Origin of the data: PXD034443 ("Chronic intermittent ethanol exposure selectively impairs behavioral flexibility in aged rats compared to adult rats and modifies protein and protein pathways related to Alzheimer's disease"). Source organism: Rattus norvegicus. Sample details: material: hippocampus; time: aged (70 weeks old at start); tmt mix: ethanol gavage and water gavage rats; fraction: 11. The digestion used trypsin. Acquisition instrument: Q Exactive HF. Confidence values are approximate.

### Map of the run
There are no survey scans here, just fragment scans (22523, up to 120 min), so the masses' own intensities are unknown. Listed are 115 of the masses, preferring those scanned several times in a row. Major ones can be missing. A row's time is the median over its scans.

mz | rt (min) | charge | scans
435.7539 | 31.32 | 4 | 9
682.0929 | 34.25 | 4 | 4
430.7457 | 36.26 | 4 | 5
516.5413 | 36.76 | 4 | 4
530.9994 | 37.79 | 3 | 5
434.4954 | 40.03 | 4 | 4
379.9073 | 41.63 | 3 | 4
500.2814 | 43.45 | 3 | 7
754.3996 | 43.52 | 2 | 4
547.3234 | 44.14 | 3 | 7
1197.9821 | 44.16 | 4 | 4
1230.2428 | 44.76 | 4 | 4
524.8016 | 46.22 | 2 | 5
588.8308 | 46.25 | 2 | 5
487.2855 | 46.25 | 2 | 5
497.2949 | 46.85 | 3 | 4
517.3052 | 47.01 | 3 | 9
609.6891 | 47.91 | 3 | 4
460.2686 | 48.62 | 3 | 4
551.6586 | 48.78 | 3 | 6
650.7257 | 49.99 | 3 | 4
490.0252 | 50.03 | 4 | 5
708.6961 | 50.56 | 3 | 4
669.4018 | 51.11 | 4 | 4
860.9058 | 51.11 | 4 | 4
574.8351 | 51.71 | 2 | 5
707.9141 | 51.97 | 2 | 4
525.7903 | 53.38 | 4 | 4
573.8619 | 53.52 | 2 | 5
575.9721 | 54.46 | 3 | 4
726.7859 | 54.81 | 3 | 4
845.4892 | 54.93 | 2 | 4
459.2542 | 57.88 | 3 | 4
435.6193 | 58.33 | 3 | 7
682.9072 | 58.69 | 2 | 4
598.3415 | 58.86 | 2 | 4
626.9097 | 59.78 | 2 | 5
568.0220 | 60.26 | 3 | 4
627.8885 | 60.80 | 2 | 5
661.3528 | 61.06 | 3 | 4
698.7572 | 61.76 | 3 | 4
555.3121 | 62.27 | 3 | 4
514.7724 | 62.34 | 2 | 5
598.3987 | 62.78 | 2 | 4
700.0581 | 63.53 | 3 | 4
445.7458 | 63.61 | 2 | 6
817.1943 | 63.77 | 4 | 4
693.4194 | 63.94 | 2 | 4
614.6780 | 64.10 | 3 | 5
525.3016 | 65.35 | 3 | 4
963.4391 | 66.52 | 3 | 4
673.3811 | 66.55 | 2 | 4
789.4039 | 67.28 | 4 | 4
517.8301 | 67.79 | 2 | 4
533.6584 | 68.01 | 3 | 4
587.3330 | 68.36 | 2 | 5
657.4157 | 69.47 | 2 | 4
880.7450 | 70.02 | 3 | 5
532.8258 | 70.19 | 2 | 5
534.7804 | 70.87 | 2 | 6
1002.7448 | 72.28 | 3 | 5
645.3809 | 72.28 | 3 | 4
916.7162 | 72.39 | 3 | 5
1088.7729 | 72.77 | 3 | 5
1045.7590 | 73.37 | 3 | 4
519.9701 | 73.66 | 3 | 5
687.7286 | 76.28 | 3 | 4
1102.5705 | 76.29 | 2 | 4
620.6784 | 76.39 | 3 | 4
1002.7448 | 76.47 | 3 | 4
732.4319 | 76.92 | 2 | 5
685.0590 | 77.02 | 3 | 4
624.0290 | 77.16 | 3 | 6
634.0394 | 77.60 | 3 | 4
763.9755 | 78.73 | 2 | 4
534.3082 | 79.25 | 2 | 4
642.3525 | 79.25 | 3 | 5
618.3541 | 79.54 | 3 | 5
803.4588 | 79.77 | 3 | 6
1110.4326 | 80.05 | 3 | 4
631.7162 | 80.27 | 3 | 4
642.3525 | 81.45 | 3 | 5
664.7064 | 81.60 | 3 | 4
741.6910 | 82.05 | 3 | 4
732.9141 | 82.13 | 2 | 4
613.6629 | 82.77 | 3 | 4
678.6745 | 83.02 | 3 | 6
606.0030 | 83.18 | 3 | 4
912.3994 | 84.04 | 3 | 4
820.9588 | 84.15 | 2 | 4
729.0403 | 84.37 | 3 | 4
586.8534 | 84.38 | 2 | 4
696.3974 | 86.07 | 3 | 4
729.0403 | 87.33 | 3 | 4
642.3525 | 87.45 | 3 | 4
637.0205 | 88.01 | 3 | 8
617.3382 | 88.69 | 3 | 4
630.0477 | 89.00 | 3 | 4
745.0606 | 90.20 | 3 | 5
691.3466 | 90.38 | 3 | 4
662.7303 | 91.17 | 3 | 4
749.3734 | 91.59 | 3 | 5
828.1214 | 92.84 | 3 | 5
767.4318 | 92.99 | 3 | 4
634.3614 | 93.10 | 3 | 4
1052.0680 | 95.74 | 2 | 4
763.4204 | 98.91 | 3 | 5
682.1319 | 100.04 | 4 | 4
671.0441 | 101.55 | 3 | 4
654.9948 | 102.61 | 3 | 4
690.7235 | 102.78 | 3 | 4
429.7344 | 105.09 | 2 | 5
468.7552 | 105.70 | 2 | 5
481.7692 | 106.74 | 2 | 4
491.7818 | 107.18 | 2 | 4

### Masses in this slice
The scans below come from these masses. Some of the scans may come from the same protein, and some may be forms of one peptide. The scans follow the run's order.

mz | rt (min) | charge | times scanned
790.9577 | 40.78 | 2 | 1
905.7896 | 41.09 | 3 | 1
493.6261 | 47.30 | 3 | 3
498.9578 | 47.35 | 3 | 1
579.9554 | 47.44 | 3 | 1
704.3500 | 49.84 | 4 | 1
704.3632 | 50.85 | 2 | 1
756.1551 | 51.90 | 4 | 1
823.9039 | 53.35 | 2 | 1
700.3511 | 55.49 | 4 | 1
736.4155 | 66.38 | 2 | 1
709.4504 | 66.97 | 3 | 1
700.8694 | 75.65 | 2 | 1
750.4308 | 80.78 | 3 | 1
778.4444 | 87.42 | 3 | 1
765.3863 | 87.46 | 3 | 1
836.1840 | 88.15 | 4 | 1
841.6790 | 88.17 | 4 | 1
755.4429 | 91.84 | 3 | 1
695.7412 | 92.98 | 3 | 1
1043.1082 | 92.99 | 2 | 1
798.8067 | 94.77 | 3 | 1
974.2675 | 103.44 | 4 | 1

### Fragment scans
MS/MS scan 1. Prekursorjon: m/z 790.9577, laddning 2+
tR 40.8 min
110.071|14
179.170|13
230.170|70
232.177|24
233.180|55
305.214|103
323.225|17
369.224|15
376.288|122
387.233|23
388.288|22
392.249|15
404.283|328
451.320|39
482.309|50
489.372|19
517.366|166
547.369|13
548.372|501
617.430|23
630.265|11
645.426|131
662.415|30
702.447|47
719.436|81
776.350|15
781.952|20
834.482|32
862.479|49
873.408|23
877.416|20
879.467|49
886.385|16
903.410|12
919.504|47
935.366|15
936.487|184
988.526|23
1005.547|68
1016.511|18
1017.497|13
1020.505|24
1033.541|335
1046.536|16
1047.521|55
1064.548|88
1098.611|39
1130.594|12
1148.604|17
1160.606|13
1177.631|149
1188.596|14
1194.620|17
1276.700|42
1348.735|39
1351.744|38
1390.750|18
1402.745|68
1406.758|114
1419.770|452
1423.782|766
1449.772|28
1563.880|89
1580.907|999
Match: [+304.2071]-VIQGC[+57.0215]GNPK[+304.2071]
Estimated confidence: 99%
Protein: Glypican-1 (Gpc1, P35053)
Explained peaks: cleaved tag = 305.214, a1 = 376.288, b1 = 404.283, y1 = 451.320, a2 = 489.372, b2 = 517.366, y2 = 548.372, a3 = 617.430, b3 = 645.426, y3 = 662.415, b4 = 702.447, y4 = 719.436, parent-H2O 2+ = 781.952, a5 = 834.482, b5 = 862.479, y5 = 879.467, b6 = 919.504, y6 = 936.487, a7 = 1005.547, b7-NH3 = 1016.511, b7 = 1033.541, y7-NH3 = 1047.521, y7 = 1064.548, b8 = 1130.594, y8-NH3 = 1160.606, y8 = 1177.631, parent = 1580.907

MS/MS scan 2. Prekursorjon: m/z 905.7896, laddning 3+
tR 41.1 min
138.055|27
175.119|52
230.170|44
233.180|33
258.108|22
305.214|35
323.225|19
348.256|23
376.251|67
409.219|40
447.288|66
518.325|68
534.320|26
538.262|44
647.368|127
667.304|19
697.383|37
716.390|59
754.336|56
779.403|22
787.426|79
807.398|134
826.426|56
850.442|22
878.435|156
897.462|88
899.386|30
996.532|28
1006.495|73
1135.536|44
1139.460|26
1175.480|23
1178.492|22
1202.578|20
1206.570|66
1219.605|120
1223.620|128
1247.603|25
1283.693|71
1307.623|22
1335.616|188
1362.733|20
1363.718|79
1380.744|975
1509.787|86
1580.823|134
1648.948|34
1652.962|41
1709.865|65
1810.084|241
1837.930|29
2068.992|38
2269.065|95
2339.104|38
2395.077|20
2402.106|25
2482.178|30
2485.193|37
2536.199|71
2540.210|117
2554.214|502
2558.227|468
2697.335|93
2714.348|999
Match: [+304.2071]-AAAEC[+57.0215]AQEAEPPK[+304.2071]SEESFR
Estimated confidence: 99%
Protein: Protein unc-13 homolog A (Unc13a, Q62768)
Explained peaks: y1 = 175.119, internal QE = 258.108, cleaved tag = 305.214, a1 = 348.256, b1 = 376.251, y3 = 409.219, b2 = 447.288, b3 = 518.325, y4 = 538.262, b4 = 647.368, y5 = 667.304, y6 = 754.336, a5 = 779.403, b5 = 807.398, a6 = 850.442, b6 = 878.435, b7 = 1006.495, b8 = 1135.536, b9 = 1206.570, y8 = 1283.693, a10 = 1307.623, b10 = 1335.616, y9-H2O = 1362.733, y9-NH3 = 1363.718, y9 = 1380.744, y10 = 1509.787, y11 = 1580.823, y12 = 1709.865, y13 = 1837.930, y15 = 2068.992, y17 = 2269.065

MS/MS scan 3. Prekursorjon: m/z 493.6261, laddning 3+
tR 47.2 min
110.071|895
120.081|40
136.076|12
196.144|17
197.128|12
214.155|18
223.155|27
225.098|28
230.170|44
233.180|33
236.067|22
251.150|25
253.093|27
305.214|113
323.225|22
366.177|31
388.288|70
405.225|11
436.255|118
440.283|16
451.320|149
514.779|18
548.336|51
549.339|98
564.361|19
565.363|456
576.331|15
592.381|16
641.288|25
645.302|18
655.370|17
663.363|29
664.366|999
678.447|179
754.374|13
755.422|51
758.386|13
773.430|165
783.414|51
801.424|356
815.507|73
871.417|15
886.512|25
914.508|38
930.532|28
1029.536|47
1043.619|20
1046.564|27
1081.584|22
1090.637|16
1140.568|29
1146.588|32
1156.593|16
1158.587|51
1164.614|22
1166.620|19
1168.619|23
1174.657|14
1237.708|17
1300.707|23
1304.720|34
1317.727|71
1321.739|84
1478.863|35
Match: [+304.2071]-MLDHLNK[+304.2071]
Estimated confidence: 99%
Protein: Liprin-alpha-3 (Ppfia3, Q91Z79)
Explained peaks: immonium H = 110.071, internal HL-CO = 223.155, internal DH-CO = 225.098, internal HL = 251.150, internal DH = 253.093, cleaved tag = 305.214, internal LDH = 366.177, b1 = 436.255, y1 = 451.320, b6 2+ = 514.779, y2-NH3 = 548.336, b2 = 549.339, y2 = 565.363, b3 = 664.366, y3 = 678.447, a4 = 773.430, b4-H2O = 783.414, b4 = 801.424, y4 = 815.507, a5 = 886.512, b5 = 914.508, y5 = 930.532, y6 = 1043.619, parent = 1478.863

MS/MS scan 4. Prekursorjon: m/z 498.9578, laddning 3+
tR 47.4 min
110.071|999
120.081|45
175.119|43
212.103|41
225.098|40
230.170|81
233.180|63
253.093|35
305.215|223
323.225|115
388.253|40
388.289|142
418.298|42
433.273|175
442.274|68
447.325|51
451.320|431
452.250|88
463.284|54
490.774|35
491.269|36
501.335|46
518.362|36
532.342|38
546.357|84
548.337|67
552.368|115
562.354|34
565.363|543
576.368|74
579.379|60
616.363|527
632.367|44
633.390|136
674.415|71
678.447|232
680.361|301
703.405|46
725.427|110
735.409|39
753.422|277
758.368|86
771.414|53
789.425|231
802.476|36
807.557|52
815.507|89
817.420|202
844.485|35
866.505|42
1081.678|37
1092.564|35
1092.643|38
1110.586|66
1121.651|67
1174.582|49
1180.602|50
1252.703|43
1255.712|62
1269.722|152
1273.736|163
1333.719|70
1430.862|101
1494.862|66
Compared with scan 3, this peptide measures about 16.00 Da heavier. Shared peaks include that scan's y1, y2, y3 and y4. Shifted by that mass: scan 3's b1 to 452.250, b3 to 680.361, b4 to 817.420.
Match: [+304.2071]-M[+15.9949]LDHLNK[+304.2071]
Estimated confidence: 99%
Protein: Liprin-alpha-3 (Ppfia3, Q91Z79)
Explained peaks: immonium H = 110.071, cleaved tag = 305.215, y1 = 451.320, b1 = 452.250, b2-CH4SO = 501.335, y2-NH3 = 548.337, y2 = 565.363, b3-CH4SO = 616.363, y3 = 678.447, b3 = 680.361, b4-CH4SO = 753.422, a4 = 789.425, y4 = 815.507, b4 = 817.420, b5-CH4SO = 866.505, parent = 1494.862

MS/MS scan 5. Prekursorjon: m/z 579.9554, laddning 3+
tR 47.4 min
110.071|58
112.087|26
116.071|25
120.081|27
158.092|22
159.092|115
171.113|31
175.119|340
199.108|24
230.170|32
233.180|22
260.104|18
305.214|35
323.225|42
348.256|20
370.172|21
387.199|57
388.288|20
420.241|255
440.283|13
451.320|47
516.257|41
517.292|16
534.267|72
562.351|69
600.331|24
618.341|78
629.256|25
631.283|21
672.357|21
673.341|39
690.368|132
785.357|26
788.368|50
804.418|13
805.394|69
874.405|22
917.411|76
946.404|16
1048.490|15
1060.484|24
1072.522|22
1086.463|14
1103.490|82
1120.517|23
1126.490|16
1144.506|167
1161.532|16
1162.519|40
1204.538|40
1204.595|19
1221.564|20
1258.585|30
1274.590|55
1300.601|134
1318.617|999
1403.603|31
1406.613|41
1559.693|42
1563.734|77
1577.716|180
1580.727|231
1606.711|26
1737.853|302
Match: [+304.2071]-DPTWEDRFPDR
Estimated confidence: 99%
Protein: All-trans-retinol 13,14-reductase (Retsat, Q8VHE9)
Explained peaks: immonium R-NH3 = 112.087, immonium F = 120.081, y1-NH3 = 158.092, immonium W = 159.092, internal PT-CO = 171.113, y1 = 175.119, internal PT = 199.108, cleaved tag = 305.214, y3-NH3 = 370.172, y3 = 387.199, b1 = 420.241, y4-H2O = 516.257, b2 = 517.292, y4 = 534.267, b3-H2O = 600.331, b3 = 618.341, internal PTWED = 629.256, y5-H2O = 672.357, y5-NH3 = 673.341, y5 = 690.368, internal PTWEDR = 785.357, y6-NH3 = 788.368, b4 = 804.418, y6 = 805.394, y7-NH3 = 917.411, b6 = 1048.490, y8-NH3 = 1103.490, y8 = 1120.517, y9-NH3 = 1204.538, b7 = 1204.595, y9 = 1221.564, y10-H2O = 1300.601, y10 = 1318.617, b10 = 1563.734, parent = 1737.853

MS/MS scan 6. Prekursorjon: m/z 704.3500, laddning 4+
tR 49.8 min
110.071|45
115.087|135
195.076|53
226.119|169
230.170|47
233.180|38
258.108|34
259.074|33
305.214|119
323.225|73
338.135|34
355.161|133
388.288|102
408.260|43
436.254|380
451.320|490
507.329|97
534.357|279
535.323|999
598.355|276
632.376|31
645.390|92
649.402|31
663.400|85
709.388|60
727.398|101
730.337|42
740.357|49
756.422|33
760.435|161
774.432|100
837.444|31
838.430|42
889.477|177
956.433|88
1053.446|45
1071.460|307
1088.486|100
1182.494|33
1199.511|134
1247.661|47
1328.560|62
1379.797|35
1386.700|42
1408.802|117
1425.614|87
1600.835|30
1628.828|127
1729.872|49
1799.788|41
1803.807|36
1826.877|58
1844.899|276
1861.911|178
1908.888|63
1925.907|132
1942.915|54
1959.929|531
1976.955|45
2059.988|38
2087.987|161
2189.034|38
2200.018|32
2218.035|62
Match: [+304.2071]-MVPQEPEDRLETDDQEM[+15.9949]K[+304.2071]
Estimated confidence: 99%
Protein: Calcium/calmodulin-dependent protein kinase type IV (Camk4, P13234)
Explained peaks: internal PQ = 226.119, internal QE = 258.108, cleaved tag = 305.214, internal PQE = 355.161, a1 = 408.260, b1 = 436.254, y1 = 451.320, a2 = 507.329, y2-CH4SO = 534.357, b2 = 535.323, y2 = 598.355, b3 = 632.376, y3-CH4SO = 663.400, y3-H2O = 709.388, y3 = 727.398, internal PEDRLE = 740.357, b4 = 760.435, y4-H2O = 837.444, y4-NH3 = 838.430, b5 = 889.477, b9 = 1386.700, a11 = 1600.835, b11 = 1628.828, b12 = 1729.872, b13-H2O = 1826.877, b13 = 1844.899, y13-CH4SO = 1861.911, y13-NH3 = 1908.888, y13 = 1925.907, b14-NH3 = 1942.915, b14 = 1959.929, a15 = 2059.988, b15 = 2087.987, b16-NH3 = 2200.018

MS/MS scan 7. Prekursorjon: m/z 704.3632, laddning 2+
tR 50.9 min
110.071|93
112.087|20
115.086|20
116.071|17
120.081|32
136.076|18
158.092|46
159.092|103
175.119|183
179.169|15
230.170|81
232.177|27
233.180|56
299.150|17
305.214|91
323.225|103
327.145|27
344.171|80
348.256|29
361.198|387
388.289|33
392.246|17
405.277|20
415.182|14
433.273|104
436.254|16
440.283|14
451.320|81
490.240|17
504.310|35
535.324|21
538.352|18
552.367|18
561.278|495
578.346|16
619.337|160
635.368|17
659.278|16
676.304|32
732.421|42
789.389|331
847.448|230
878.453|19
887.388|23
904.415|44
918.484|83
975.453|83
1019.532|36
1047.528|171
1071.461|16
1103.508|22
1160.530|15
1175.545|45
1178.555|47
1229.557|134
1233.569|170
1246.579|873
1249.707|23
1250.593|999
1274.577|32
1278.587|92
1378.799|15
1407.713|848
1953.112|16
Match: [+304.2071]-QADLDAEWR
Estimated confidence: 99%
Protein: Glypican-1 (Gpc1, P35053)
Explained peaks: immonium R-NH3 = 112.087, y1-NH3 = 158.092, immonium W = 159.092, y1 = 175.119, cleaved tag = 305.214, y2-NH3 = 344.171, y2 = 361.198, a1 = 405.277, internal ADLD = 415.182, b1 = 433.273, y3 = 490.240, b2 = 504.310, y4 = 561.278, b3 = 619.337, y5-NH3 = 659.278, y5 = 676.304, b4 = 732.421, y6 = 789.389, b5 = 847.448, y7-NH3 = 887.388, y7 = 904.415, b6 = 918.484, y8 = 975.453, a7 = 1019.532, b7 = 1047.528, parent = 1407.713

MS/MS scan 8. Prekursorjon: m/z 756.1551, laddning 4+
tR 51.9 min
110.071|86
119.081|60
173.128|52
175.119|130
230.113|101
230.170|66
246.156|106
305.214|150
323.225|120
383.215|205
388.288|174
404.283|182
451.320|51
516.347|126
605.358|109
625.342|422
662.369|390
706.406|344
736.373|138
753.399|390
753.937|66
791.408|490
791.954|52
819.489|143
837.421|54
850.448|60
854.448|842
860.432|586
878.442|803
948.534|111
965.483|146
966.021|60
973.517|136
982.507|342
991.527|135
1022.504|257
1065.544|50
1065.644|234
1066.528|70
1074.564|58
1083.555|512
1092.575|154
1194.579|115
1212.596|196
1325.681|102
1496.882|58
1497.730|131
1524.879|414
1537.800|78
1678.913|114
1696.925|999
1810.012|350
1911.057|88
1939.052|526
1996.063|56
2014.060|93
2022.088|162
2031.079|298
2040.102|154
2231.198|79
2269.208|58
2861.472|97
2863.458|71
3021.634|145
Match: [+304.2071]-VEEESITK[+304.2071]GDLETQTQLEHAR
Estimated confidence: 99%
Protein: CAP-Gly domain-containing linker protein 2 (Clip2, O55156)
Explained peaks: immonium H = 110.071, y1 = 175.119, internal TQ = 230.113, y2 = 246.156, cleaved tag = 305.214, y3 = 383.215, b1 = 404.283, internal K[+304.2071]GD = 605.358, y5 = 625.342, b3 = 662.369, internal TK[+304.2071]GD = 706.406, y6-NH3 = 736.373, y6 = 753.399, b8-H2O 2+ = 753.937, b4 = 791.408, y7-NH3 = 837.421, a5 = 850.448, y7 = 854.448, b5-H2O = 860.432, b5 = 878.442, y8-NH3 = 965.483, b6-H2O = 973.517, y8 = 982.507, b6 = 991.527, y9-H2O = 1065.544, y9-NH3 = 1066.528, b7-H2O = 1074.564, y9 = 1083.555, b7 = 1092.575, y10-H2O = 1194.579, y10 = 1212.596, y11 = 1325.681, a8 = 1496.882, y13 = 1497.730, b8 = 1524.879, b10-H2O = 1678.913, b10 = 1696.925, b11 = 1810.012, a12 = 1911.057, b12 = 1939.052, y15-NH3 = 2014.060, b13-H2O = 2022.088, y15 = 2031.079, b13 = 2040.102, y17 = 2231.198, b15 = 2269.208

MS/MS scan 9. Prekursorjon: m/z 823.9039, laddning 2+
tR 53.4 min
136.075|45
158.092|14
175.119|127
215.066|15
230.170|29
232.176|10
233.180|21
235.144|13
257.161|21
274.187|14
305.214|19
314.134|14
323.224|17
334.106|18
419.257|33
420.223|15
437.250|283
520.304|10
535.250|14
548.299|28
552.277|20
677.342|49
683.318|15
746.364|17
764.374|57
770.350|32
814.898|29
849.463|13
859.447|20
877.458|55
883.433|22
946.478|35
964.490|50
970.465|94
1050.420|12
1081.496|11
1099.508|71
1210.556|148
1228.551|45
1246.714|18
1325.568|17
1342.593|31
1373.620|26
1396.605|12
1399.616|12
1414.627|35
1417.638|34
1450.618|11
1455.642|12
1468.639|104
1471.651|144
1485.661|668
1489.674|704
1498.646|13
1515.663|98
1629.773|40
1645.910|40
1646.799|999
Match: [+304.2071]-NEESLSMDYVR
Estimated confidence: 99%
Protein: Vacuolar protein sorting 13 homolog A (Vps13a, A0A8I5ZVN0)
Explained peaks: immonium Y = 136.075, y1-NH3 = 158.092, y1 = 175.119, y2-NH3 = 257.161, y2 = 274.187, cleaved tag = 305.214, internal SMD = 334.106, b1 = 419.257, y3-NH3 = 420.223, y3 = 437.250, a2 = 520.304, y4-NH3 = 535.250, b2 = 548.299, y4 = 552.277, b3 = 677.342, y5 = 683.318, b4-H2O = 746.364, b4 = 764.374, y6 = 770.350, parent-H2O 2+ = 814.898, a5 = 849.463, b5-H2O = 859.447, b5 = 877.458, y7 = 883.433, b6-H2O = 946.478, b6 = 964.490, y8 = 970.465, y9-H2O = 1081.496, y9 = 1099.508, b8 = 1210.556, y10 = 1228.551, b9 = 1373.620, parent = 1646.799

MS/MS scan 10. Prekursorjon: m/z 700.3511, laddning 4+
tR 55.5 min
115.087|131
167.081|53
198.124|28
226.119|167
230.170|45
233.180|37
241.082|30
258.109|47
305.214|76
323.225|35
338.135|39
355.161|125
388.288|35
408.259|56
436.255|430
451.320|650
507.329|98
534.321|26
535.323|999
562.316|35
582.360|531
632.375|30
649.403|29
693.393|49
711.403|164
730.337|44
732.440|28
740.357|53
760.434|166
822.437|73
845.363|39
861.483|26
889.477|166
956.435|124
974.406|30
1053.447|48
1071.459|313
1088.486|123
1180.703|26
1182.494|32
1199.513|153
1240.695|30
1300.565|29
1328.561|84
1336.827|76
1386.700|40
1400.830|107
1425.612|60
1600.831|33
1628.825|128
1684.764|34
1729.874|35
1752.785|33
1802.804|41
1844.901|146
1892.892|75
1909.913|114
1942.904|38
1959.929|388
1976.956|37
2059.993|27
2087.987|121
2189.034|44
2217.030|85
Compared with scan 6, the neutral mass is about 16.00 Da lighter. The peaks in common include that scan's b5, b9, b11, b12, b13, b14, b15 and y1. Shifted by that mass: scan 6's y2 to 582.360, y3 to 711.403, y13 to 1909.913.
Match: [+304.2071]-MVPQEPEDRLETDDQEMK[+304.2071]
Estimated confidence: 99%
Protein: Calcium/calmodulin-dependent protein kinase type IV (Camk4, P13234)
Explained peaks: internal PQ-CO = 198.124, internal PQ = 226.119, internal QE = 258.109, cleaved tag = 305.214, internal PQE = 355.161, a1 = 408.259, b1 = 436.255, y1 = 451.320, a2 = 507.329, b2 = 535.323, y2 = 582.360, b3 = 632.375, y3-H2O = 693.393, y3 = 711.403, a4 = 732.440, internal PEDRLE = 740.357, b4 = 760.434, y4-NH3 = 822.437, a5 = 861.483, b5 = 889.477, b9 = 1386.700, a11 = 1600.831, b11 = 1628.825, b12 = 1729.874, b13 = 1844.901, y13-NH3 = 1892.892, y13 = 1909.913, b14-NH3 = 1942.904, b14 = 1959.929, a15 = 2059.993, b15 = 2087.987, a16 = 2189.034, b16 = 2217.030

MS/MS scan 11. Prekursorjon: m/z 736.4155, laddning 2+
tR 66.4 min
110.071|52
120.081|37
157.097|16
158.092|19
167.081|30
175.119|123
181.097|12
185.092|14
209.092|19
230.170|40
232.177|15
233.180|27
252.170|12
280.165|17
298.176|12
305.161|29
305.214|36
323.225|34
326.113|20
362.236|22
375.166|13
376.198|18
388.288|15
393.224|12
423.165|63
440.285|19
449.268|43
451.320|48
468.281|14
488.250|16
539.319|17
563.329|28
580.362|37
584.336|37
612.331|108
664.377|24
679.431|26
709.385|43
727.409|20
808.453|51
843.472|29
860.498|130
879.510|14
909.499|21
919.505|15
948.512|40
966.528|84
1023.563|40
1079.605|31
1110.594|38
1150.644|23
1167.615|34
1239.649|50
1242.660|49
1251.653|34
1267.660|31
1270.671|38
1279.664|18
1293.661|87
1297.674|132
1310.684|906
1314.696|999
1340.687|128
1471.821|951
Match: [+304.2071]-GSYPVTGLAFR
Estimated confidence: 99%
Protein: Vacuolar protein sorting-associated protein 11 homolog (Vps11, D3ZTB4)
Explained peaks: immonium F = 120.081, y1-NH3 = 158.092, y1 = 175.119, internal PVT-H2O = 280.165, internal PVT = 298.176, y2-NH3 = 305.161, cleaved tag = 305.214, b1 = 362.236, y3-NH3 = 376.198, y3 = 393.224, b2 = 449.268, internal PVTGL = 468.281, internal PVTGLA = 539.319, y5 = 563.329, a3 = 584.336, b3 = 612.331, y6 = 664.377, b4 = 709.385, parent-H2O 2+ = 727.409, b5 = 808.453, y8-NH3 = 843.472, y8 = 860.498, b6 = 909.499, b7-H2O = 948.512, b7 = 966.528, y9 = 1023.563, b8 = 1079.605, y10 = 1110.594, b9 = 1150.644, parent = 1471.821

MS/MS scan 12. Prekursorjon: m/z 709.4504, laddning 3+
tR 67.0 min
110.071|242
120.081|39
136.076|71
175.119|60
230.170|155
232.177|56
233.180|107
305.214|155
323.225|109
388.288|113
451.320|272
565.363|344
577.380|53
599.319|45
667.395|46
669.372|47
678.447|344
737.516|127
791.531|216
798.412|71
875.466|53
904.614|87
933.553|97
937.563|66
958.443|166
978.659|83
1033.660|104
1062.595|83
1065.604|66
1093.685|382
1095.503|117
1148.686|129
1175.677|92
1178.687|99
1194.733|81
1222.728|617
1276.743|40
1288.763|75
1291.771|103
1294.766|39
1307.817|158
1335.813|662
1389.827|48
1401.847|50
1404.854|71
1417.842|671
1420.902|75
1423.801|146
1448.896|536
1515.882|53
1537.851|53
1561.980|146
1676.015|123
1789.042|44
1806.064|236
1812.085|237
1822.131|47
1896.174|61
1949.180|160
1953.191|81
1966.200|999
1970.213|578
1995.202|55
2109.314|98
Match: [+304.2071]-K[+304.2071]LQDELLLNK[+304.2071]
Estimated confidence: 99%
Protein: Liprin-alpha-3 (Ppfia3, Q91Z79)
Explained peaks: cleaved tag = 305.214, y1 = 451.320, y2 = 565.363, y3 = 678.447, b1 = 737.516, y4 = 791.531, y5 = 904.614, b3 = 978.659, y6 = 1033.660, b4 = 1093.685, y7 = 1148.686, a5 = 1194.733, b5 = 1222.728, y8 = 1276.743, a6 = 1307.817, b6 = 1335.813, y9 = 1389.827, a7 = 1420.902, b7 = 1448.896, b8 = 1561.980, b9 = 1676.015

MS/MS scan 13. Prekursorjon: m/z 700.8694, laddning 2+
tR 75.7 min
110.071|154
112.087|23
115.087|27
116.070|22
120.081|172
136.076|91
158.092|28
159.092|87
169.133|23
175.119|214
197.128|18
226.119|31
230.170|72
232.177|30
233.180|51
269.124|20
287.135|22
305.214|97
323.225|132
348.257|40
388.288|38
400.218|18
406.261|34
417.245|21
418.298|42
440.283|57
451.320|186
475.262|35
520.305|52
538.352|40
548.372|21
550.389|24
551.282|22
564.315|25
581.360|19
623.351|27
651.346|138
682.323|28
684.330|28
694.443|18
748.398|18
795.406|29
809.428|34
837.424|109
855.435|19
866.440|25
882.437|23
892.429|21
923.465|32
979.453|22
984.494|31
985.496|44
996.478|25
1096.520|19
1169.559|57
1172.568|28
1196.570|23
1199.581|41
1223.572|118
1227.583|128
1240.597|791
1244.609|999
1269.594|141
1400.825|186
Match: [+304.2071]-TNMWFLER
Estimated confidence: 99%
Protein: C2 calcium-dependent domain containing 4C (C2cd4c, A0ABK0LDH7)
Explained peaks: immonium R-NH3 = 112.087, immonium F = 120.081, y1-NH3 = 158.092, immonium W = 159.092, y1 = 175.119, y2-NH3 = 287.135, cleaved tag = 305.214, y3-NH3 = 400.218, b1 = 406.261, y3 = 417.245, b2 = 520.305, y4 = 564.315, a3 = 623.351, b3 = 651.346, a4 = 809.428, b4 = 837.424, b5 = 984.494

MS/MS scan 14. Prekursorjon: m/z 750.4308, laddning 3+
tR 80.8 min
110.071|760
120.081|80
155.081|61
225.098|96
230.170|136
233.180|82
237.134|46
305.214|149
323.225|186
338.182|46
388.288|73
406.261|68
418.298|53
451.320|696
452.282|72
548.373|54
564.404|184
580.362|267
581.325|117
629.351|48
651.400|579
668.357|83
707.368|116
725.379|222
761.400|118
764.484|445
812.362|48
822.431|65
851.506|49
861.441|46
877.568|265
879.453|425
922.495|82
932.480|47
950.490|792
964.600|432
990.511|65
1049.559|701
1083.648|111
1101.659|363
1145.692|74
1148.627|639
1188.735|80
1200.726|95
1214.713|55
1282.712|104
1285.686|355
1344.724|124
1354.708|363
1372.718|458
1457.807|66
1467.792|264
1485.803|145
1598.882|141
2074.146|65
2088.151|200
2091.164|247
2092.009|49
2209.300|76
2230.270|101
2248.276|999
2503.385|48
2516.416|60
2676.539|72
Match: [+304.2071]-FESGPGAVVHSLLAEK[+304.2071]
Estimated confidence: 99%
Protein: Similar to CG31653-PA, isoform CRA_a (Bltp3b, A6IFS5)
Explained peaks: immonium H = 110.071, immonium F = 120.081, internal GP = 155.081, internal HS = 225.098, internal VH = 237.134, cleaved tag = 305.214, internal HSL = 338.182, y1 = 451.320, b1 = 452.282, y2 = 580.362, b2 = 581.325, y3 = 651.400, b3 = 668.357, b4-H2O = 707.368, b4 = 725.379, y4 = 764.484, b5 = 822.431, b6-H2O = 861.441, y5 = 877.568, b6 = 879.453, a7 = 922.495, b7-H2O = 932.480, b7 = 950.490, y6 = 964.600, b8 = 1049.559, y7-H2O = 1083.648, y7 = 1101.659, b9 = 1148.627, y8 = 1200.726, b10 = 1285.686, a11 = 1344.724, b11-H2O = 1354.708, b11 = 1372.718, a12 = 1457.807, b12-H2O = 1467.792, b12 = 1485.803, b13 = 1598.882

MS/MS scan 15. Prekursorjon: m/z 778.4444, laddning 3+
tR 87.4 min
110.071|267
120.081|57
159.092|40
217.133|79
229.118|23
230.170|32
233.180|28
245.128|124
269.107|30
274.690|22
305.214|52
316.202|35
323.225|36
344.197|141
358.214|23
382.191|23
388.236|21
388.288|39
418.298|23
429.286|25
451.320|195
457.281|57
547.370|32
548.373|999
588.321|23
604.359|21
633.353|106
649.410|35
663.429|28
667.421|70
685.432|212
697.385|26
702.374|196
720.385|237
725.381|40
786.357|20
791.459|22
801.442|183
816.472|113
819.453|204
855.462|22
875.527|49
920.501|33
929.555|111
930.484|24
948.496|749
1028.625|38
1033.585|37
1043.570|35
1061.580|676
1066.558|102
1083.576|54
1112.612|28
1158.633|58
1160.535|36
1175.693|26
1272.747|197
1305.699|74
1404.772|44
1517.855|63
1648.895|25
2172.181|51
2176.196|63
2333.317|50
Match: [+304.2071]-GGDVSVELPFVLMHPK[+304.2071]
Estimated confidence: 99%
Protein: Beta-arrestin-2 (Arrb2, P29067)
Explained peaks: immonium H = 110.071, immonium F = 120.081, internal PF-CO = 217.133, internal VE = 229.118, internal PF = 245.128, internal MH = 269.107, y2 2+ = 274.690, cleaved tag = 305.214, internal PFV = 344.197, internal LPF = 358.214, internal LMH = 382.191, y1 = 451.320, internal LPFV = 457.281, y2 = 548.373, internal PFVLM = 588.321, b4 = 633.353, y3-H2O = 667.421, y3 = 685.432, b5-H2O = 702.374, b5 = 720.385, internal PFVLMH = 725.381, a6 = 791.459, b6-H2O = 801.442, y4 = 816.472, b6 = 819.453, a7 = 920.501, y5 = 929.555, b7-H2O = 930.484, b7 = 948.496, y6 = 1028.625, a8 = 1033.585, b8-H2O = 1043.570, b8 = 1061.580, b9 = 1158.633, y7 = 1175.693, y8 = 1272.747, b10 = 1305.699, b11 = 1404.772, b12 = 1517.855, b13 = 1648.895, parent = 2333.317

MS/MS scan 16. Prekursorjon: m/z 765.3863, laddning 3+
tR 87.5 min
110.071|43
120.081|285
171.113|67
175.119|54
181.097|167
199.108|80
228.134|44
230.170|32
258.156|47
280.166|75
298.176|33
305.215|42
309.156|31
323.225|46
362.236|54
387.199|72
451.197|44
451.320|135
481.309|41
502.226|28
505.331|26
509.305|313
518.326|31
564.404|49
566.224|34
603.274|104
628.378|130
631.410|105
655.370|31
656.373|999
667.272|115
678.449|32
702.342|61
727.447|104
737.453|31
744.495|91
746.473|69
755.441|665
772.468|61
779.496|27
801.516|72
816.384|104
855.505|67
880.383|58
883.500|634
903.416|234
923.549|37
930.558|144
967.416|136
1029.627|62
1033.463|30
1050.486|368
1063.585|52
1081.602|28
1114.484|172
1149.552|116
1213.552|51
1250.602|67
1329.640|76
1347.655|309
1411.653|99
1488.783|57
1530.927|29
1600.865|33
Match: [+304.2071]-GFFVQPTVFSNVTDEM[+15.9949]R
Estimated confidence: 99%
Protein: Aldehyde dehydrogenase 1A1 (Aldh1a1, P51647) (or a close relative)
Explained peaks: immonium F = 120.081, internal PT-CO = 171.113, y1 = 175.119, internal PT-H2O = 181.097, internal PT = 199.108, internal VQ = 228.134, y2-CH4SO = 258.156, internal PTV-H2O = 280.166, internal PTV = 298.176, cleaved tag = 305.215, b1 = 362.236, y3-CH4SO = 387.199, y3 = 451.197, a2 = 481.309, y4-CH4SO = 502.226, b2 = 509.305, y4 = 566.224, y5-CH4SO = 603.274, a3 = 628.378, b3 = 656.373, y5 = 667.272, y6-CH4SO = 702.342, a4 = 727.447, b4 = 755.441, y7-CH4SO = 816.384, a5 = 855.505, y7 = 880.383, b5 = 883.500, y8-CH4SO = 903.416, y8 = 967.416, y9-CH4SO = 1050.486, b7-H2O = 1063.585, b7 = 1081.602, y9 = 1114.484, y10-CH4SO = 1149.552, y10 = 1213.552, y11-CH4SO = 1250.602, y12-CH4SO = 1347.655, y12 = 1411.653

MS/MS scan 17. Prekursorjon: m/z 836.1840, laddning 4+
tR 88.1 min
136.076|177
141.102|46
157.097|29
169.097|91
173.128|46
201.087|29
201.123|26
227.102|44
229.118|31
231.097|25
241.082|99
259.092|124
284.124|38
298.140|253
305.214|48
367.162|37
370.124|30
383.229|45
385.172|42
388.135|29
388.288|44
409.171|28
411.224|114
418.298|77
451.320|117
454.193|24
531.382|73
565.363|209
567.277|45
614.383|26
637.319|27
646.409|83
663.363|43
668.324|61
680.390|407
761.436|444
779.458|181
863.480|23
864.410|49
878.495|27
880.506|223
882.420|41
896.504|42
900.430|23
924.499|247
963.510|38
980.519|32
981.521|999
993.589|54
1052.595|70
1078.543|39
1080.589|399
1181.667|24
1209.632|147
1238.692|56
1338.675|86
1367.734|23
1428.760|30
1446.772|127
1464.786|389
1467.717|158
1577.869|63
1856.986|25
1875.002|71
Match: [+304.2071]-LIDDYGVEEEPAELPEGTSLTVDNK[+304.2071]
Estimated confidence: 99%
Protein: Transcriptional activator protein Pur-alpha (Fragments) (Pura, P86252)
Explained peaks: immonium Y = 136.076, internal PA-CO = 141.102, internal GV = 157.097, internal PA = 169.097, internal SL-CO = 173.128, internal AE = 201.087, internal SL = 201.123, internal EP = 227.102, internal ID = 229.118, internal EE-CO = 231.097, internal EE-H2O = 241.082, internal EE = 259.092, internal PEG = 284.124, internal EPA = 298.140, cleaved tag = 305.214, internal EEE-H2O = 370.124, internal PEGT = 385.172, internal EEE = 388.135, internal PAEL = 411.224, b1 = 418.298, y1 = 451.320, b2 = 531.382, y2 = 565.363, internal PAELPE = 637.319, b3 = 646.409, y3-NH3 = 663.363, y3 = 680.390, b4 = 761.436, y4 = 779.458, y5-NH3 = 863.480, y5 = 880.506, a5 = 896.504, b5 = 924.499, b6-H2O = 963.510, b6 = 981.521, y6 = 993.589, a7 = 1052.595, b7 = 1080.589, y8 = 1181.667, b8 = 1209.632, y9 = 1238.692, b9 = 1338.675, y10 = 1367.734, y11-H2O = 1446.772, y11 = 1464.786, b10 = 1467.717, y12 = 1577.869, y15-H2O = 1856.986, y15 = 1875.002

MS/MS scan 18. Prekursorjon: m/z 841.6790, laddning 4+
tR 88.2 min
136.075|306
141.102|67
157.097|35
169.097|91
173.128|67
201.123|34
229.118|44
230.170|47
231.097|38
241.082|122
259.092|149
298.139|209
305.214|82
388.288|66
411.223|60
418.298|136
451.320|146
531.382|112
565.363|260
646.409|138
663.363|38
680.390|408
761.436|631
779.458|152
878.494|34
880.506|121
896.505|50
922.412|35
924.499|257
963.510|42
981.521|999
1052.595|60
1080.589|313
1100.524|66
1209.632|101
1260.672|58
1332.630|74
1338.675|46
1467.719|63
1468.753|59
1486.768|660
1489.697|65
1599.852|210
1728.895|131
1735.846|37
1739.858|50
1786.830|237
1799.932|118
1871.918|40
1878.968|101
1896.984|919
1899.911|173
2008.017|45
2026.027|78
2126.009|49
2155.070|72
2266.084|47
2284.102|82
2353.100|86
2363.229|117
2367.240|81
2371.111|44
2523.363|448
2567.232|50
Compared with scan 17, this peptide measures about 21.98 Da heavier. Shared peaks include scan 17's b8, b9, b10, y1, y2, y3, y4 and y5. Shifted by that mass: scan 17's y15 to 1896.984.
Match: [+304.2071]-LIDDYGVEEEPAELPEGTSLTVDNK[+304.2071] with a sodium ion in place of a proton (+21.982 Da) (unlocalised)
Estimated confidence: 90%
Protein: Transcriptional activator protein Pur-alpha (Fragments) (Pura, P86252)
Explained peaks: immonium Y = 136.075, internal PA-CO = 141.102, internal GV = 157.097, internal PA = 169.097, internal SL-CO = 173.128, internal SL = 201.123, internal ID = 229.118, internal EE-CO = 231.097, internal EE-H2O = 241.082, internal EE = 259.092, internal EPA = 298.139, cleaved tag = 305.214, b1 = 418.298, y1 = 451.320, b2 = 531.382, y2 = 565.363, b3 = 646.409, y3-NH3 = 663.363, y3 = 680.390, b4 = 761.436, y4 = 779.458, y5 = 880.506, a5 = 896.505, b5 = 924.499, b6-H2O = 963.510, b6 = 981.521, a7 = 1052.595, b7 = 1080.589, b8 = 1209.632, b9 = 1338.675, b10 = 1467.719, y13 = 1728.895, b13 = 1786.830, y14 = 1799.932, a14 = 1871.918, y15-H2O = 1878.968, y15 = 1896.984, b14 = 1899.911, y16-H2O = 2008.017, y16 = 2026.027, b16 = 2126.009, y17 = 2155.070, b18-H2O = 2266.084, b19-H2O = 2353.100, b19 = 2371.111, b21-H2O = 2567.232

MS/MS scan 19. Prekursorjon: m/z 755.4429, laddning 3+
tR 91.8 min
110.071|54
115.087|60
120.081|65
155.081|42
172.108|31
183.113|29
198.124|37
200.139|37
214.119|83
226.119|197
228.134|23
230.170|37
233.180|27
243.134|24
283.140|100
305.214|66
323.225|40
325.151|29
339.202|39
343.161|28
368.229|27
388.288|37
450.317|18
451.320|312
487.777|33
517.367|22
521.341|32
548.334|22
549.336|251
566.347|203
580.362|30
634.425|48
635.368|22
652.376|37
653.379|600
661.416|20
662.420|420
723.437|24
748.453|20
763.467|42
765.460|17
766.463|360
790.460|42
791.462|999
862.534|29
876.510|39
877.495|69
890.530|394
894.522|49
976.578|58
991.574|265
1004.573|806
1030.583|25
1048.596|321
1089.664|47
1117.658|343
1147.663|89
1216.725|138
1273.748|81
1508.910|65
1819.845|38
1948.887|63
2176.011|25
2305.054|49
Match: [+304.2071]-PFIEVNIVGPQLSDK[+304.2071]
Estimated confidence: 99%
Protein: Protein unc-13 homolog A (Unc13a, Q62768)
Explained peaks: immonium F = 120.081, internal GP = 155.081, internal PQ-CO = 198.124, internal NI-CO = 200.139, internal VN = 214.119, internal PQ = 226.119, internal NI = 228.134, internal IE = 243.134, internal GPQ = 283.140, cleaved tag = 305.214, internal EVN-H2O = 325.151, internal PQL = 339.202, internal EVN = 343.161, y1 = 451.320, y6-NH3 2+ = 487.777, a2 = 521.341, y2-H2O = 548.334, b2 = 549.336, y2 = 566.347, a3 = 634.425, y3-H2O = 635.368, y3 = 653.379, b3 = 662.420, y4-H2O = 748.453, a4 = 763.467, y4 = 766.463, b4 = 791.462, a5 = 862.534, y5-H2O = 876.510, y5-NH3 = 877.495, b5 = 890.530, y5 = 894.522, a6 = 976.578, y6 = 991.574, b6 = 1004.573, y7-H2O = 1030.583, y7 = 1048.596, a7 = 1089.664, b7 = 1117.658, y8 = 1147.663, b8 = 1216.725, b9 = 1273.748

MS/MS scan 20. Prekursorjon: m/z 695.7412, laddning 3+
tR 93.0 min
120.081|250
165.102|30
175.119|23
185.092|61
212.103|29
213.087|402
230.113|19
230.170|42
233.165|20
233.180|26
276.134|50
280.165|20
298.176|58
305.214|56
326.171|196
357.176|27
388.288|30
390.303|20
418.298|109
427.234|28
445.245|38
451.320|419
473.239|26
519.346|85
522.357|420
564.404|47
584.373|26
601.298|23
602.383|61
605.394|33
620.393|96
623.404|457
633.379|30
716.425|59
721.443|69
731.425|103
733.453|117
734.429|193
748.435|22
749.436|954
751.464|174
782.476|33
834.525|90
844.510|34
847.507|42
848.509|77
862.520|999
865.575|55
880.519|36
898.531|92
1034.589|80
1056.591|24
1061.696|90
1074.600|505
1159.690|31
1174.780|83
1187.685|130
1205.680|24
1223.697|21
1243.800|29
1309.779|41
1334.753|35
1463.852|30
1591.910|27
Match: [+304.2071]-LTTELPDLFQTAK[+304.2071]
Estimated confidence: 99%
Protein: Tight junction protein 2 (Tjp2, A0ABK0LFN1)
Explained peaks: immonium F = 120.081, internal PD-CO = 185.092, internal QT-H2O = 212.103, internal PD = 213.087, internal QT = 230.113, internal FQ = 276.134, cleaved tag = 305.214, internal LPD = 326.171, a1 = 390.303, b1 = 418.298, y1 = 451.320, internal PDLF = 473.239, b2 = 519.346, y2 = 522.357, internal PDLFQ = 601.298, b3-H2O = 602.383, y3-H2O = 605.394, b3 = 620.393, y3 = 623.404, a4 = 721.443, b4-H2O = 731.425, y4-H2O = 733.453, y4-NH3 = 734.429, b4 = 749.436, y4 = 751.464, a5 = 834.525, b5-H2O = 844.510, b5 = 862.520, y5-H2O = 880.519, y5 = 898.531, b7-H2O = 1056.591, b7 = 1074.600, a8 = 1159.690, b8 = 1187.685, y8-H2O = 1205.680, y8 = 1223.697, b9 = 1334.753

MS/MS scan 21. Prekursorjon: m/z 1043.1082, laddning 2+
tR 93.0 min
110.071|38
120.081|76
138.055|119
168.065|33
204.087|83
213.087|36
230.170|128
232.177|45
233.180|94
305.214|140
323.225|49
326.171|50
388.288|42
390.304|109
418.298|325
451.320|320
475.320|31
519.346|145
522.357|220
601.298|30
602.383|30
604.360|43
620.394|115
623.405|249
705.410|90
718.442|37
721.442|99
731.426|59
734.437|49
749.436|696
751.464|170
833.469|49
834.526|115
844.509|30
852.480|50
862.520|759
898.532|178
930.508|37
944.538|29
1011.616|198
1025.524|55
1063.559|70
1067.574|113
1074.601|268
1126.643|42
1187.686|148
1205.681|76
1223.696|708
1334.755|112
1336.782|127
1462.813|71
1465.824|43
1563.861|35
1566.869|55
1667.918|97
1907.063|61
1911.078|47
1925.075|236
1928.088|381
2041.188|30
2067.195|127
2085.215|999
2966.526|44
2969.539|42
The same neutral mass as scan 20, in a different charge state and at about the same time. Shared peaks include that scan's b8, b9, y1, y2, y3, y4, y5 and y8.
Match: [+304.2071]-LTTELPDLFQTAK[+304.2071]
Estimated confidence: 99%
Protein: Tight junction protein 2 (Tjp2, A0ABK0LFN1)
Explained peaks: immonium F = 120.081, internal PD = 213.087, cleaved tag = 305.214, internal LPD = 326.171, a1 = 390.304, b1 = 418.298, y1 = 451.320, b2 = 519.346, y2 = 522.357, internal PDLFQ = 601.298, b3-H2O = 602.383, b3 = 620.394, y3 = 623.405, a4 = 721.442, b4-H2O = 731.426, y4-NH3 = 734.437, b4 = 749.436, y4 = 751.464, a5 = 834.526, b5-H2O = 844.509, b5 = 862.520, y5 = 898.532, y6 = 1011.616, b7 = 1074.601, y7 = 1126.643, b8 = 1187.686, y8-H2O = 1205.681, y8 = 1223.696, b9 = 1334.755, y9 = 1336.782, b10 = 1462.813, y10 = 1465.824, b11 = 1563.861, y11 = 1566.869, y12 = 1667.918, parent = 2085.215

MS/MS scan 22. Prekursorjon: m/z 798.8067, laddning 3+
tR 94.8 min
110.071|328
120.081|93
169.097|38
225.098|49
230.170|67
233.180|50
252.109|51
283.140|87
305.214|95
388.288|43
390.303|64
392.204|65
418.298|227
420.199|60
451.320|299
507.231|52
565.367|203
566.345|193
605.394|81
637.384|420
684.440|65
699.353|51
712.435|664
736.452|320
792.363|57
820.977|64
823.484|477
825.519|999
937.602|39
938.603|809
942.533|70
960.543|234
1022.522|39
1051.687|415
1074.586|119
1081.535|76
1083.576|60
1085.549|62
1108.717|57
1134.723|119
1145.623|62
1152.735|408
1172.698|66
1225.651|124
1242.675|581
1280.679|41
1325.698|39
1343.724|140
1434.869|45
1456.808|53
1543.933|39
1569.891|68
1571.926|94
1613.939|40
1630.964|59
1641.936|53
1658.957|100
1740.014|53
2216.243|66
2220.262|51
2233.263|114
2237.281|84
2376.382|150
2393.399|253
Match: [+304.2071]-LFFILLTPANHSVADK[+304.2071]
Estimated confidence: 99%
Protein: Vacuolar protein sorting 13 homolog A (Vps13a, A0A8I5ZVN0)
Explained peaks: immonium H = 110.071, immonium F = 120.081, internal PA = 169.097, internal HS = 225.098, internal NH = 252.109, internal PAN = 283.140, cleaved tag = 305.214, a1 = 390.303, b1 = 418.298, internal PANH = 420.199, y1 = 451.320, internal PANHS = 507.231, b2 = 565.367, y2 = 566.345, y3 = 637.384, a3 = 684.440, b3 = 712.435, y4 = 736.452, b12-H2O 2+ = 820.977, y5 = 823.484, b4 = 825.519, b5 = 938.603, y6-H2O = 942.533, y6 = 960.543, b6 = 1051.687, y7 = 1074.586, b7-H2O = 1134.723, y8 = 1145.623, b7 = 1152.735, y9-NH3 = 1225.651, y9 = 1242.675, y10 = 1343.724, b10 = 1434.869, y11 = 1456.808, a11 = 1543.933, y12 = 1569.891, b11 = 1571.926, a12 = 1630.964, b12-NH3 = 1641.936, b12 = 1658.957, b13-H2O = 1740.014

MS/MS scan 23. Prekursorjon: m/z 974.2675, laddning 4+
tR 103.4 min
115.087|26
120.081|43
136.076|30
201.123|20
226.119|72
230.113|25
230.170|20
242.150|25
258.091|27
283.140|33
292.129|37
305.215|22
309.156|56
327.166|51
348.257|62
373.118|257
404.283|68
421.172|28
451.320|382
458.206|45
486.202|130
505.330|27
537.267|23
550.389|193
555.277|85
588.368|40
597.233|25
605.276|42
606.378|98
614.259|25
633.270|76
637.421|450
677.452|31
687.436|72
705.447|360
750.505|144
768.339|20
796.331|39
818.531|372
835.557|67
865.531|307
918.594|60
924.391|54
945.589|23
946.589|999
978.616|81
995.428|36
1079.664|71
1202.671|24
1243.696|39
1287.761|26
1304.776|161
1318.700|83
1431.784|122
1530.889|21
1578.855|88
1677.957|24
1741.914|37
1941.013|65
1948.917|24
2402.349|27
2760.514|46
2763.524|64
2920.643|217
Match: [+304.2071]-VTTVLQPC[+57.0215]DLFYQATQFGTDPQTIDISVK[+304.2071]
Estimated confidence: 99%
Protein: Vacuolar protein sorting 13 homolog A (Vps13a, A0A8I5ZVN0)
Explained peaks: immonium F = 120.081, immonium Y = 136.076, internal TV = 201.123, internal QP = 226.119, internal TQ = 230.113, internal LQ = 242.150, internal PC[+57.0215] = 258.091, internal YQ = 292.129, cleaved tag = 305.215, internal PQT-H2O = 309.156, internal PQT = 327.166, internal PC[+57.0215]D = 373.118, b1 = 404.283, internal FGTD = 421.172, y1 = 451.320, internal PC[+57.0215]DL = 486.202, b2 = 505.330, y2 = 550.389, internal PQTID = 555.277, b3-H2O = 588.368, b3 = 606.378, internal PC[+57.0215]DLF = 633.270, y3 = 637.421, a4 = 677.452, b4-H2O = 687.436, b4 = 705.447, y4 = 750.505, internal PC[+57.0215]DLFY = 796.331, b5 = 818.531, y5 = 865.531, a6 = 918.594, b6 = 946.589, y6 = 978.616, y7 = 1079.664, y9 = 1304.776, b9 = 1318.700, b10 = 1431.784, b11 = 1578.855, b12 = 1741.914, b14 = 1941.013

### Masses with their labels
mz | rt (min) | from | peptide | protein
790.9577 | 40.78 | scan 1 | [+304.2071]-VIQGC[+57.0215]GNPK[+304.2071] | Gpc1
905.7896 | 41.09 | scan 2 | [+304.2071]-AAAEC[+57.0215]AQEAEPPK[+304.2071]SEESFR | Unc13a
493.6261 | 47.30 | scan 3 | [+304.2071]-MLDHLNK[+304.2071] | Ppfia3
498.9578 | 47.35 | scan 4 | [+304.2071]-M[+15.9949]LDHLNK[+304.2071] | Ppfia3
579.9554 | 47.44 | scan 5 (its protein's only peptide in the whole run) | [+304.2071]-DPTWEDRFPDR | Retsat (rests on one peptide)
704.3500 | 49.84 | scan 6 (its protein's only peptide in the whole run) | [+304.2071]-MVPQEPEDRLETDDQEM[+15.9949]K[+304.2071] | Camk4 (rests on one peptide)
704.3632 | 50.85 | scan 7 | [+304.2071]-QADLDAEWR | Gpc1
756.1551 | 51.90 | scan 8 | [+304.2071]-VEEESITK[+304.2071]GDLETQTQLEHAR | Clip2
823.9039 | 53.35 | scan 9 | [+304.2071]-NEESLSMDYVR | Vps13a
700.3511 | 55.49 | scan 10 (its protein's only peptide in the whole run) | [+304.2071]-MVPQEPEDRLETDDQEMK[+304.2071] | Camk4 (rests on one peptide)
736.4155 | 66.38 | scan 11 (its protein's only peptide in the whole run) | [+304.2071]-GSYPVTGLAFR | Vps11 (rests on one peptide)
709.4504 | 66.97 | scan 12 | [+304.2071]-K[+304.2071]LQDELLLNK[+304.2071] | Ppfia3
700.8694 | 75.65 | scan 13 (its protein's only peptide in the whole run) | [+304.2071]-TNMWFLER | C2cd4c (rests on one peptide)
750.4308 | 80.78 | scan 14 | [+304.2071]-FESGPGAVVHSLLAEK[+304.2071] | Bltp3b
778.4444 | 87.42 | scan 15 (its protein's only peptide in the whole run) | [+304.2071]-GGDVSVELPFVLMHPK[+304.2071] | Arrb2 (rests on one peptide)
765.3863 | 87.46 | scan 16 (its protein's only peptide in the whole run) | [+304.2071]-GFFVQPTVFSNVTDEM[+15.9949]R | Aldh1a1 (or a close relative) (rests on one peptide)
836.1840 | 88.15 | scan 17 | [+304.2071]-LIDDYGVEEEPAELPEGTSLTVDNK[+304.2071] | Pura
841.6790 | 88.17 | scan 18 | [+304.2071]-LIDDYGVEEEPAELPEGTSLTVDNK[+304.2071] with a sodium ion in place of a proton (+21.982 Da) (unlocalised) | Pura
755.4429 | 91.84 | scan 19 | [+304.2071]-PFIEVNIVGPQLSDK[+304.2071] | Unc13a
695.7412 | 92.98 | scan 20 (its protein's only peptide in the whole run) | [+304.2071]-LTTELPDLFQTAK[+304.2071] | Tjp2 (rests on one peptide)
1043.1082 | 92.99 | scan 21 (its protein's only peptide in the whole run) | [+304.2071]-LTTELPDLFQTAK[+304.2071] | Tjp2 (rests on one peptide)
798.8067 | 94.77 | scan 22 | [+304.2071]-LFFILLTPANHSVADK[+304.2071] | Vps13a
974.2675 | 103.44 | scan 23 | [+304.2071]-VTTVLQPC[+57.0215]DLFYQATQFGTDPQTIDISVK[+304.2071] | Vps13a

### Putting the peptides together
- Scans 1 and 7: 2 peptides of Glypican-1 (Gpc1, P35053). These scans cover residues 283-291 and 339-347 of its 558 residues.
- Scans 2 and 19: 2 peptides of Protein unc-13 homolog A (Unc13a, Q62768). These scans cover residues 425-443 and 1599-1613 of its 1735 residues.
- Scans 3, 4 and 12: 2 peptides of Liprin-alpha-3 (Ppfia3, Q91Z79). These scans cover residues 471-480 and 981-987 of its 1192 residues.
- Scans 9, 22 and 23: 3 peptides of Vacuolar protein sorting 13 homolog A (Vps13a, A0A8I5ZVN0). These scans cover residues 1612-1640, 1904-1914 and 1931-1946 of its 3456 residues.